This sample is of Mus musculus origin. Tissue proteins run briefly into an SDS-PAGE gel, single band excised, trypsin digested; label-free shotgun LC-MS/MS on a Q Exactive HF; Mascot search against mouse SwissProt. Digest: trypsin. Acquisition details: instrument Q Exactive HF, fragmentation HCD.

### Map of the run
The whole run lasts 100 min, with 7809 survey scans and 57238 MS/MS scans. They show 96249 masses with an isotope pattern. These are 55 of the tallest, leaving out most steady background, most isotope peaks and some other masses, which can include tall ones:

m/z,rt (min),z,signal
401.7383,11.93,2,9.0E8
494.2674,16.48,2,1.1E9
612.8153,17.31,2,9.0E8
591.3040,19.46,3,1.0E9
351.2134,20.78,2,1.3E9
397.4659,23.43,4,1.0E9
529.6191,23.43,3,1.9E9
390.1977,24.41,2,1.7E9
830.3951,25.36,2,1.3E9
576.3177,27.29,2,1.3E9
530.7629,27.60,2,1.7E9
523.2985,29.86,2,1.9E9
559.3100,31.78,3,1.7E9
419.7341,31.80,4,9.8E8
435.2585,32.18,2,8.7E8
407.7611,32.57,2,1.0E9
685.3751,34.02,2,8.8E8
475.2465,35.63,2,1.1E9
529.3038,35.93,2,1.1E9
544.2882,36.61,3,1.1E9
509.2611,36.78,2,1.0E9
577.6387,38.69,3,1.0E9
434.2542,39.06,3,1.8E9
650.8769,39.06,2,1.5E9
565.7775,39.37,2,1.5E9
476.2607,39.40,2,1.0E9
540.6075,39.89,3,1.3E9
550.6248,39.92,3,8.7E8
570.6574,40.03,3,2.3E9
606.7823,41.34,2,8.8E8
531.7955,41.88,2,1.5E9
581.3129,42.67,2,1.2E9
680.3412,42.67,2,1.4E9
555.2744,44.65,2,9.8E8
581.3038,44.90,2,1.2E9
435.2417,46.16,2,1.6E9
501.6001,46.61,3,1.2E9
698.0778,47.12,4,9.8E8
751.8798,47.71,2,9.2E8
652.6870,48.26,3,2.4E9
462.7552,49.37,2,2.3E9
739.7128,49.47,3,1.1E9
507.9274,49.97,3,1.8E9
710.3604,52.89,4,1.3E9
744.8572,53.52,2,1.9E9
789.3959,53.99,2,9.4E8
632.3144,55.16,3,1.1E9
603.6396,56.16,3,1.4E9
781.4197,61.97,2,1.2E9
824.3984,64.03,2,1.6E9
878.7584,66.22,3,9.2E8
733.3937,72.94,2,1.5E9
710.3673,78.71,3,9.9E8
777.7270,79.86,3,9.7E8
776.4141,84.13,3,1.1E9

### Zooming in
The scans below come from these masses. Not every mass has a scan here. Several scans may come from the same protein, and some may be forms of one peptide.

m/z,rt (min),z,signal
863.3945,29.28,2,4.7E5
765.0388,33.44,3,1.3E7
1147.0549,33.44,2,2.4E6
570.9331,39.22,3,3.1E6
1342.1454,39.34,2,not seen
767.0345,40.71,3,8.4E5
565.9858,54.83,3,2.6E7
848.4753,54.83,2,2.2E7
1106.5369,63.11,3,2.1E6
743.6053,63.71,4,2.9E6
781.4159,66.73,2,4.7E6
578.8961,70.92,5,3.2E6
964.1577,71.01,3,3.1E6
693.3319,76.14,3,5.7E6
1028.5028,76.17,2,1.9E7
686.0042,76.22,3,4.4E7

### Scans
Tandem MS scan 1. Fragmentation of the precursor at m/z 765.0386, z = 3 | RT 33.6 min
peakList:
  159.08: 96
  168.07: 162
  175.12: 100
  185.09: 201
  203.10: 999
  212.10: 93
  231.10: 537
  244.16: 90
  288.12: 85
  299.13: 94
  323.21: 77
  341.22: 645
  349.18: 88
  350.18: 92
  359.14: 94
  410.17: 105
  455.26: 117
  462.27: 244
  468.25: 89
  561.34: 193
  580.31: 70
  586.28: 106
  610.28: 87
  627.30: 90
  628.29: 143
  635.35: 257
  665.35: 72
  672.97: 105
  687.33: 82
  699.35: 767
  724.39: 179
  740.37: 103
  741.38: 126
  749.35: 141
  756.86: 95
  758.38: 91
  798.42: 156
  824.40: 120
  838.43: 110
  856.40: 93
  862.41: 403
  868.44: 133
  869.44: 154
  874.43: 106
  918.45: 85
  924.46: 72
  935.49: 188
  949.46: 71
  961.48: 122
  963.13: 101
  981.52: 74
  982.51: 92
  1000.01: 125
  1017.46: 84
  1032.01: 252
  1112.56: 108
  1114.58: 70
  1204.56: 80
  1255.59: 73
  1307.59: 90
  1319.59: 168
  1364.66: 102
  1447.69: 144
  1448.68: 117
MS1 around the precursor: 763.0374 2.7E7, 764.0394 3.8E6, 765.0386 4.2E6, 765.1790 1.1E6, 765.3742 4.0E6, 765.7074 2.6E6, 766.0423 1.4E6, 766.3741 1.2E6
Ions assigned: y2 +PK = 244.16; y3 +P = 341.22; y4 +N = 455.26; y6 +PM(ox) = 699.35; y6^2 = 350.18; y7 +Y = 862.41; y8 +V = 961.48; y11 +DDQ = 1319.59; y12 +K = 1447.69; y14^2 +TV = 824.40; y16^2 +TV = 924.46; y19^2 +GGT = 1032.01; b2 +TE = 231.10; b3 +G = 288.12; b12 = 1204.56; y3-H2O = 323.21; y6-CH4SO = 635.35; y7-CH4SO = 798.42; y11-CH4SO = 1255.59; y19-CH4SO^2 = 1000.01; b7-H2O = 628.29; a2 = 203.10; int. GT = 159.08; int. NP = 212.10; int. PM(ox)N = 359.14
Likeliest peptide: TEGGTTVTVKDDQVYPM(ox)NPPK, probability 99%

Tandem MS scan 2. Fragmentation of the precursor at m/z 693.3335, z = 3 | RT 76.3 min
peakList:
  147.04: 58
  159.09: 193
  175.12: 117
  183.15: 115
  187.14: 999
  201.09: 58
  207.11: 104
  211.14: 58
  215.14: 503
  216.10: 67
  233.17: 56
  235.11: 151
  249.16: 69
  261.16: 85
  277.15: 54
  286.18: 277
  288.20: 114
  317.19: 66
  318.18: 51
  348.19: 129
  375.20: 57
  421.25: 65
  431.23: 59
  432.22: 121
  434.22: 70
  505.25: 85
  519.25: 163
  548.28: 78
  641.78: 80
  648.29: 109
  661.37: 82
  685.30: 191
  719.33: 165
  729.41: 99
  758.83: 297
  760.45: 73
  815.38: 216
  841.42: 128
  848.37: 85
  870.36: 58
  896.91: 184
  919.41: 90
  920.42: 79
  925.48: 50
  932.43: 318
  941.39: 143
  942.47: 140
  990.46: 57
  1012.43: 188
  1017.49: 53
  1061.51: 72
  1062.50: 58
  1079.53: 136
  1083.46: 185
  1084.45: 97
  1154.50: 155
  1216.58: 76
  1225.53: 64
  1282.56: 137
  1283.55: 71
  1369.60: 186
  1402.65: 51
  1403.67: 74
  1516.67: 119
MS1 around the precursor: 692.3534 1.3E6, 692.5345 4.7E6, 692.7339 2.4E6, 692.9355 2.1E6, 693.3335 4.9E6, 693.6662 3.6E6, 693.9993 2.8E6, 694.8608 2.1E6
Ions assigned: y3 +GGK = 261.16; y4 +G = 318.18; y5 +G = 375.20; y6 +G = 432.22; y7 +S = 519.25; y8 +E = 648.29; y9 +A = 719.33; y10 +E(na) = 870.36; y11 +A = 941.39; y12 +A = 1012.43; y13 +A = 1083.46; y14 +A = 1154.50; y15 +A = 1225.53; y16 +G = 1282.56; y16^2 = 641.78; y17 +S = 1369.60; y17^2 = 685.30; y18 +F = 1516.67; y18^2 = 758.83; y19^2 +L = 815.38; y20^2 +Y = 896.91; y21^2 +A = 932.43; b2 +TL = 215.14; b3 +A = 286.18; b4-H2O = 431.23; a2 = 187.14; int. AE = 201.09; int. AY-CO = 207.11; int. SGA = 216.10; int. AY = 235.11; int. YL-CO = 249.16; int. YL = 277.15; int. LAY = 348.19
Likeliest peptide: TLAYLFSGAAAAAEAESGGGGGK with a sodium ion in place of a proton (+21.982 Da) (unlocalised), probability 90%

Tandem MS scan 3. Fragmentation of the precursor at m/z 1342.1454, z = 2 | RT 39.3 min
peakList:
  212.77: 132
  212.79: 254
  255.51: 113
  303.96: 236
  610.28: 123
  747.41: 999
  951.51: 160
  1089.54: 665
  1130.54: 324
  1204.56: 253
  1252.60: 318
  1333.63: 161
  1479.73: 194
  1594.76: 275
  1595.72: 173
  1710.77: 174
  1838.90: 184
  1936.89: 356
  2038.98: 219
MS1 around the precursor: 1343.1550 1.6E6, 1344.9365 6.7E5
Ions assigned: y6 = 747.41; y10 = 1252.60; y12 +QV = 1479.73; b11 = 1089.54; b12 +D = 1204.56; b15 +QVY = 1594.76; b18 +PMN = 1936.89; p-NH3^2 = 1333.63
Likeliest peptide: TEGGTTVTVKDDQVYPMNPPKYDK, probability 60%

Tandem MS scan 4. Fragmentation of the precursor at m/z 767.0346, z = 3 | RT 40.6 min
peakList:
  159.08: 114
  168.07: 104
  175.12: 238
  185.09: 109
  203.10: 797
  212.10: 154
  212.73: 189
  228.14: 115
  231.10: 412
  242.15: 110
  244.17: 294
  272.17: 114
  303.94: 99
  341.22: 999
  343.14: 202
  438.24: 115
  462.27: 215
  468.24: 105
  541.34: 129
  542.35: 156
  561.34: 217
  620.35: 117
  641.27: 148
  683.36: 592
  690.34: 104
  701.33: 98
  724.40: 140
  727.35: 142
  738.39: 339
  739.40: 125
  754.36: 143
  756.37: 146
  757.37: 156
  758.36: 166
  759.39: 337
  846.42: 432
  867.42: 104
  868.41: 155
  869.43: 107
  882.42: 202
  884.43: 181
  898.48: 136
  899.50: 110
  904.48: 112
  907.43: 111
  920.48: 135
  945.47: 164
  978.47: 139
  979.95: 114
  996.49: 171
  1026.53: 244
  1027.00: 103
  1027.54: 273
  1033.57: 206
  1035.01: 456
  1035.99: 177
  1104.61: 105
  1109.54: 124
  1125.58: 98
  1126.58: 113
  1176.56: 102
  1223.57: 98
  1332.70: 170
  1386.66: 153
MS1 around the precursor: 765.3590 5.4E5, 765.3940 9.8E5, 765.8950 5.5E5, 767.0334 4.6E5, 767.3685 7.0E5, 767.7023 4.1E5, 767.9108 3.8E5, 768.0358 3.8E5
Ions assigned: y2 +PK = 244.17; y3 +P = 341.22; y4^2 +N = 228.14; y6 +PM = 683.36; y8 +VY = 945.47; y19^2 = 1035.01; y19^3 = 690.34; b2 +TE = 231.10; b9 = 846.42; b14^2 = 727.35; b18^2 = 979.95; y4-NH3 = 438.24; y15-NH3^2 = 868.41; a2 = 203.10; int. PMN = 343.14
Likeliest peptide: TEGGTTVTVKDDQVYPMNPPK with a sodium ion in place of a proton (+21.982 Da) (unlocalised), probability 40%

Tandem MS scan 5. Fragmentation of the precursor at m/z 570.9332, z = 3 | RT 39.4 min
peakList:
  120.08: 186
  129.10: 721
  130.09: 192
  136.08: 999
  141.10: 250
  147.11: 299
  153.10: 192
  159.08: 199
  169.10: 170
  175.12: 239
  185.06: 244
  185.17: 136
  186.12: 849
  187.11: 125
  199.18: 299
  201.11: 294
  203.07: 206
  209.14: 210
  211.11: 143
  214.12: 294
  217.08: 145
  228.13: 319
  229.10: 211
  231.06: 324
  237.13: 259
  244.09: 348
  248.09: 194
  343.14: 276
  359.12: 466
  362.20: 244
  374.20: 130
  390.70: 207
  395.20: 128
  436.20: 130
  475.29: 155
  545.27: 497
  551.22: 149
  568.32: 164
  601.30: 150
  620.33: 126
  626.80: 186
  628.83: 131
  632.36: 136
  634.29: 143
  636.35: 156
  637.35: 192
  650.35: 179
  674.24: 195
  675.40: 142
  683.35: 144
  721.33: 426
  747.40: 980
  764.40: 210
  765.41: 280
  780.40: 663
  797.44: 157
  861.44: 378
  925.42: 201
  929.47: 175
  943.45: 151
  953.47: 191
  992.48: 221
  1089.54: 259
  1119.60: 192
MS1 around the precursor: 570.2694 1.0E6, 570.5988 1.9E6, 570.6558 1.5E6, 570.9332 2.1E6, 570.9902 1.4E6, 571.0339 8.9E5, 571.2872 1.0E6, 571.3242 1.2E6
Ions assigned: y1 +K = 147.11; y5 = 650.35; y6 +P = 747.40; y6^2 = 374.20; y7 +N = 861.44; y8 +M = 992.48; y9 +P = 1089.54; y9^2 = 545.27; y10^2 +Y = 626.80; b2 +DD = 231.06; b3 +Q = 359.12; y1-H2O = 129.10; y1-NH3 = 130.09; b11-H2O^2 = 634.29; a2 = 203.07; int. PMN = 343.14; int. PPKYD = 601.30; immonium Y = 136.08
Likeliest peptide: DDQVYPMNPPKYDK at M+1, probability 99%

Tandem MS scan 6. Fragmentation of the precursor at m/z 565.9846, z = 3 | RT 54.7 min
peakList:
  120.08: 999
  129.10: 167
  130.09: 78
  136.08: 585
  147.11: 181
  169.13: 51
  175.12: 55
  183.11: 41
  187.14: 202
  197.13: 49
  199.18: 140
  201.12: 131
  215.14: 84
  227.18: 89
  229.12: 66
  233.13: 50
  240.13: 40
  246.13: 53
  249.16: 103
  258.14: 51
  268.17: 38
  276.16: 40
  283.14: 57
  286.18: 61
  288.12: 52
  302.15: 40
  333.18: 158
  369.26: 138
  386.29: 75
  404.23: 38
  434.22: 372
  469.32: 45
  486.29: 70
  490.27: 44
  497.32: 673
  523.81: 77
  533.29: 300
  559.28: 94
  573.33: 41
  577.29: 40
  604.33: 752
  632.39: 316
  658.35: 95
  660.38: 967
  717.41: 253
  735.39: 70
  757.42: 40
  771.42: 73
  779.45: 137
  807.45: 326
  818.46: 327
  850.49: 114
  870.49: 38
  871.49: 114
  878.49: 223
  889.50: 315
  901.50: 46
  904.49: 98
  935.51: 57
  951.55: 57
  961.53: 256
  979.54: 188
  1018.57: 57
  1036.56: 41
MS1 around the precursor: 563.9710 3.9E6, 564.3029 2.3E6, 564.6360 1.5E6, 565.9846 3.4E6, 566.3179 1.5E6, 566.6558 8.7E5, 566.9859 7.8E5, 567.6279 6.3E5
Ions assigned: y1 +K = 147.11; y2 +E = 276.16; y3 +G = 333.18; y4 +T = 434.22; y5 +V = 533.29; y6 +A = 604.33; y7 +I = 717.41; y8 +T = 818.46; y9 +A = 889.50; y10 +F = 1036.56; b3 +RVI = 369.26; b4 +Q = 497.32; b4^2 = 249.16; b5 +Y = 660.38; b6 +F = 807.45; b6^2 = 404.23; b7 +A = 878.49; b8 +T = 979.54; b8^2 = 490.27; y1-H2O = 129.10; y1-NH3 = 130.09; y2-H2O = 258.14; y9-H2O = 871.49; b2-NH3^2 = 120.08; b8-H2O = 961.53; b10-H2O^2 = 573.33; a4 = 469.32; a5 = 632.39; a6 = 779.45; a7 = 850.49; int. VT-H2O = 183.11; int. TI-CO = 187.14; int. TI-H2O = 197.13; int. VT = 201.12; int. TI = 215.14; int. ATI-H2O = 268.17; int. ATI = 286.18; int. TGE = 288.12; immonium Y = 136.08
Likeliest peptide: RVIQYFATIAVTGEK, probability 99%
Likely also present: IIFVVGGPGSGK, 2+, precursor 565.83. Ions: b2 = 227.18; y7 = 559.28; y8 = 658.35; y9 = 757.42; y10 = 904.49

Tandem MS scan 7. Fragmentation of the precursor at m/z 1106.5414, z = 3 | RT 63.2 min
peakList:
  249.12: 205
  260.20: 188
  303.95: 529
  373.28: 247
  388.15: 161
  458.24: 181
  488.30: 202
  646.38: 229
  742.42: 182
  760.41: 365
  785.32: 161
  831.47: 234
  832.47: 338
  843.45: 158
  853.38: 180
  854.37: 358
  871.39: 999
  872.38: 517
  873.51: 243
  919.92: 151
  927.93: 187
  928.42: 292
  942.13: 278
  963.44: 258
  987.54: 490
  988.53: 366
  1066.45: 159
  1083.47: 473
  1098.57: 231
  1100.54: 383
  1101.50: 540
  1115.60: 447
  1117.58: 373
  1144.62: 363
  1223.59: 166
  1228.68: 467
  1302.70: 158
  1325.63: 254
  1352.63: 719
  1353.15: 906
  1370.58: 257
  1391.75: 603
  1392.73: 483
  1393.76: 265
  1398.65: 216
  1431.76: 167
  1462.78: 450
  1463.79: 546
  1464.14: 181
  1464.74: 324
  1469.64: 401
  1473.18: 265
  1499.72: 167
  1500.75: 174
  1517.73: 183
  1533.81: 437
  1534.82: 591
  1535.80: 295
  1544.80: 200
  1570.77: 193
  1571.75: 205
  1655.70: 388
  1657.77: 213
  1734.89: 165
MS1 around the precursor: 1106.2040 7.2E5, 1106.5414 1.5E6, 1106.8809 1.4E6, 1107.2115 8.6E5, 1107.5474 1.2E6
Ions assigned: y2 +LK = 260.20; y3 +L = 373.28; y4 +D = 488.30; y6 +SA = 646.38; y7 +N = 760.41; y8 +L = 873.51; y9 +N = 987.54; y10 +Q = 1115.60; y11 +L = 1228.68; y12 +Y = 1391.75; y13 +A = 1462.78; y14 +A = 1533.81; y15^2 +K = 831.47; y21^2 = 1117.58; b7 = 871.39; b9 +PD = 1083.47; b12 +GTE = 1370.58; b13 +V = 1469.64; b15 +AD = 1655.70; b17^2 +KA = 927.93; b18^2 +A = 963.44; b20^2 +YL = 1101.50; y7-H2O = 742.42; y10-NH3 = 1098.57; b7-H2O = 853.38; b7-NH3 = 854.37; b9-NH3 = 1066.45; b27-NH3^2 = 1464.14; p-NH3^3 = 1100.54; y13 isotope = 1463.79; y14 isotope = 1534.82
Likeliest peptide: QREEQAEPDGTEVADKAAYLQNLNSADLLK at M+1, probability 90%

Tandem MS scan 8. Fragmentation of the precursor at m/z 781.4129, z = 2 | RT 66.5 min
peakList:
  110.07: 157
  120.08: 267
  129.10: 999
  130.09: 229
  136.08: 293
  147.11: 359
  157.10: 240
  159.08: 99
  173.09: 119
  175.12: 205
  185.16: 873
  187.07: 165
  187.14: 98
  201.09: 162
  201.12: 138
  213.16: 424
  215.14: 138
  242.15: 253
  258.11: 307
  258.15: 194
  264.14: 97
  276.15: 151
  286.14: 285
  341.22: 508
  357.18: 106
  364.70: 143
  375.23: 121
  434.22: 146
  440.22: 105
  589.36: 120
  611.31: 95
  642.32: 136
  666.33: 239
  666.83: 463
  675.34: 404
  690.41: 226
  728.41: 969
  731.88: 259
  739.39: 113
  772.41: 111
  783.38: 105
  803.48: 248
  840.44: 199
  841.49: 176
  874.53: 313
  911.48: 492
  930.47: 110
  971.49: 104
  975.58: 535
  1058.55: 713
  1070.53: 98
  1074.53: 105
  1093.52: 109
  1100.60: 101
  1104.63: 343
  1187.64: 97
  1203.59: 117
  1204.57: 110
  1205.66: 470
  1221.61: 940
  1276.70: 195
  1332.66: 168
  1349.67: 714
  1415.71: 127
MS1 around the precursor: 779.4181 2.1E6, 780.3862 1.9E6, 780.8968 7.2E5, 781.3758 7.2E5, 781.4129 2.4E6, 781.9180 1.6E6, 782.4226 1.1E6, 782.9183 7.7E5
Ions assigned: none made
Likeliest peptide: no confident match

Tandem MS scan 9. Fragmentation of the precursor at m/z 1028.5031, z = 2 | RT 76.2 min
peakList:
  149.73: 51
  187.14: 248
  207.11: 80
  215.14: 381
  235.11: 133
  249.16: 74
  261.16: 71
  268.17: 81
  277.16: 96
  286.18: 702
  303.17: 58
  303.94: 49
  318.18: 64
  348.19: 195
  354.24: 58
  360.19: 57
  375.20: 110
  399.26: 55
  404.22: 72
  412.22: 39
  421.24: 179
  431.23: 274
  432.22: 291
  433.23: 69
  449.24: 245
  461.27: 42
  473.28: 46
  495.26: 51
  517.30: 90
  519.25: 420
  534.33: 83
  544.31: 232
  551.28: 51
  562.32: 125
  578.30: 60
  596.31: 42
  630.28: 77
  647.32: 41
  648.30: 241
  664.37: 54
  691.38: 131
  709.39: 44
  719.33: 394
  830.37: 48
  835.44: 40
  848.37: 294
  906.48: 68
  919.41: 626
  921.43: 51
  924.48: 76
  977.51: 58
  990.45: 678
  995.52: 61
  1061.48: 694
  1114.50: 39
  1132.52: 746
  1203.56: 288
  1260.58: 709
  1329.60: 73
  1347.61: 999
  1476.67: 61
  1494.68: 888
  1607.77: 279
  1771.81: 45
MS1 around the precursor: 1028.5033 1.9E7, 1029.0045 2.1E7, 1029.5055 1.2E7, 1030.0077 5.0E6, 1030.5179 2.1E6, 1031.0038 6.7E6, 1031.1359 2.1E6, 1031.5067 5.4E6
Relative to scan 2, the neutral mass is about 21.99 Da lighter. The peaks in common include scan 2's b3, y3, y4, y5, y6, y7, y8 and y9. Moved by the same mass: that scan's y10 to 848.37, y11 to 919.41, y12 to 990.45, y13 to 1061.48, y14 to 1132.52.
Ions assigned: y3 +GGK = 261.16; y4 +G = 318.18; y5 +G = 375.20; y6 +G = 432.22; y7 +S = 519.25; y8 +E = 648.30; y9 +A = 719.33; y10 +E = 848.37; y11 +A = 919.41; y12 +A = 990.45; y13 +A = 1061.48; y14 +A = 1132.52; y15 +A = 1203.56; y16 +G = 1260.58; y17 +S = 1347.61; y18 +F = 1494.68; y19 +L = 1607.77; y21^2 +AY = 921.43; b2 +TL = 215.14; b3 +A = 286.18; b4 +Y = 449.24; b5 +L = 562.32; b6 +F = 709.39; b9 +SGA = 924.48; b10 +A = 995.52; y8-H2O = 630.28; y10-H2O = 830.37; y14-H2O = 1114.50; y17-H2O = 1329.60; y18-H2O = 1476.67; b3-H2O = 268.17; b4-H2O = 431.23; b5-H2O = 544.31; b6-H2O = 691.38; b8-H2O = 835.44; b9-H2O = 906.48; b10-H2O = 977.51; a2 = 187.14; a4 = 421.24; a5 = 534.33; int. AY-CO = 207.11; int. AY = 235.11; int. YL-CO = 249.16; int. YL = 277.16; int. LAY = 348.19; int. LAYL = 461.27; int. AYLF = 495.26
Likeliest peptide: TLAYLFSGAAAAAEAESGGGGGK, probability 99%

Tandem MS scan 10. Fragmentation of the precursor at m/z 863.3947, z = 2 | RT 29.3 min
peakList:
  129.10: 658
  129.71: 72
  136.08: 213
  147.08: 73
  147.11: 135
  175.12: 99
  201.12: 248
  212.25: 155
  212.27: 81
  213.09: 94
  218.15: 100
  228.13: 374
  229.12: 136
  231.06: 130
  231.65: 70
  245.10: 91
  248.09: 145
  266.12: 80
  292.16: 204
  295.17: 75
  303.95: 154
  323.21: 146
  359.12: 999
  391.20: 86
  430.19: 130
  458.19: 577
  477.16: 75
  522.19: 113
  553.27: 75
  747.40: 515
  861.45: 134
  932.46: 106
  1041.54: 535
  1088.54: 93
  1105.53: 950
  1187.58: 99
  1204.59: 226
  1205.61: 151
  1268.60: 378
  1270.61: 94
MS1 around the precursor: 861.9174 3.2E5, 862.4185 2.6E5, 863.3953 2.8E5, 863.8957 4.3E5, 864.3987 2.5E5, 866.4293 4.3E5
Ions assigned: y1 +K = 147.11; y6 = 747.40; y7 +N = 861.45; y9 +PM(ox) = 1105.53; y9^2 = 553.27; y10 +Y = 1268.60; b2 +DD = 231.06; b3 +Q = 359.12; b4 +V = 458.19; y1-H2O = 129.10; y9-CH4SO = 1041.54; a4 = 430.19; int. QV = 228.13; int. PM(ox) = 245.10; int. KY = 292.16; int. PPK = 323.21; int. QVY = 391.20; immonium Y = 136.08
Likeliest peptide: DDQVYPM(ox)NPPKYDK, probability 99%

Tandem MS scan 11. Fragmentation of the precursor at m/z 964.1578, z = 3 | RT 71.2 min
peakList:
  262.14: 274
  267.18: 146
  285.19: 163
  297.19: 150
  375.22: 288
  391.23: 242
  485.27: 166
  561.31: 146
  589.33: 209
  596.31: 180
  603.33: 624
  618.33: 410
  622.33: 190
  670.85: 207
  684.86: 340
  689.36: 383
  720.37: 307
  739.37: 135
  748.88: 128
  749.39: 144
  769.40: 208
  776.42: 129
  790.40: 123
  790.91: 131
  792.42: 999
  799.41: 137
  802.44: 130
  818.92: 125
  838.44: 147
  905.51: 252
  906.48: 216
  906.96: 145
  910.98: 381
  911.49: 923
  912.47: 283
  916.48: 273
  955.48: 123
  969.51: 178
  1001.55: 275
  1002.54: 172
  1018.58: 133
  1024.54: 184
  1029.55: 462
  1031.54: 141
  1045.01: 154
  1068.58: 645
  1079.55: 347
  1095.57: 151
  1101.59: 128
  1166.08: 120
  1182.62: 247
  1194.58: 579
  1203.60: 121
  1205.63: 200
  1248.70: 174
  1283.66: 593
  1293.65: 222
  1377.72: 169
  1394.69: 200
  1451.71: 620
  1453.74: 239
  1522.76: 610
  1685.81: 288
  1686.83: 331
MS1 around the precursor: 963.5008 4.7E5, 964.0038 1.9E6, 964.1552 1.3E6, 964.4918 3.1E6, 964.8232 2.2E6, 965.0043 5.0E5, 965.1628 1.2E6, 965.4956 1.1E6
Ions assigned: y2 +DK = 262.14; y3 +L = 375.22; y4 +W = 561.31; y5 +G = 618.33; y6 +A = 689.36; y7 +I = 802.44; y8 +N = 916.48; y9 +Y = 1079.55; y10 +D = 1194.58; y11 +V = 1293.65; y12 +T = 1394.69; y13 +G = 1451.71; y14 +A = 1522.76; y15 +Y = 1685.81; y21^2 = 1203.60; b3 +GKV = 285.19; b5 +EA = 485.27; b6 +H = 622.33; b7 +F = 769.40; b9 +SL = 969.51; b10 +V = 1068.58; b11 +H = 1205.63; b11^2 = 603.33; b12^2 +Y = 684.86; b13^2 +A = 720.37; b14^2 +G = 748.88; b15^2 +T = 799.41; b19^2 = 1045.01; b3-H2O = 267.18; b15-H2O^2 = 790.40; b15-NH3^2 = 790.91; b14^2 isotope = 749.39; y15 isotope = 1686.83
Likeliest peptide: GKVEAHFSLVHYAGTVDYNIAGWLDK, probability 99%

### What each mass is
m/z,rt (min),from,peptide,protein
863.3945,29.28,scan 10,DDQVYPM(ox)NPPKYDK,Myh1
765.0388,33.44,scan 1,TEGGTTVTVKDDQVYPM(ox)NPPK,Myh1
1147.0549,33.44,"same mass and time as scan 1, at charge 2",TEGGTTVTVKDDQVYPM(ox)NPPK,Myh1
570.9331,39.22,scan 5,DDQVYPMNPPKYDK at M+1,Myh1
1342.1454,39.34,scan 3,TEGGTTVTVKDDQVYPMNPPKYDK (uncertain),"Myh1, if the peptide is right"
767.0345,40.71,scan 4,TEGGTTVTVKDDQVYPMNPPK with a sodium ion in place of a proton (+21.982 Da); the site is not settled (only a guess),"Myh1, if the peptide is right"
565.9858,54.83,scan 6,RVIQYFATIAVTGEK,Myh1
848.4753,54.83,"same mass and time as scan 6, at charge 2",RVIQYFATIAVTGEK,Myh1
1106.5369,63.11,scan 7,QREEQAEPDGTEVADKAAYLQNLNSADLLK at M+1,Myh1
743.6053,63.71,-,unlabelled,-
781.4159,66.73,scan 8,unlabelled,-
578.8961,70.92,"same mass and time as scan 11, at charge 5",GKVEAHFSLVHYAGTVDYNIAGWLDK,Myh1
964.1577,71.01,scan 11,GKVEAHFSLVHYAGTVDYNIAGWLDK,Myh1
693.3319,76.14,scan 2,TLAYLFSGAAAAAEAESGGGGGK + a sodium ion in place of a proton (+21.982 Da) (site open),Myh1
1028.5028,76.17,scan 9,TLAYLFSGAAAAAEAESGGGGGK,Myh1
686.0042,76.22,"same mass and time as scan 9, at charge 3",TLAYLFSGAAAAAEAESGGGGGK,Myh1

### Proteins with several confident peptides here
- Scans 1, 2, 5, 6, 7, 9, 10 and 11: 6 peptides of Myosin-1 (Myh1, Q5SX40). These scans cover residues 64-87, 191-205, 371-400, 574-599 and 619-641 of its 1942 residues. Scans 3 and 4 may belong here too.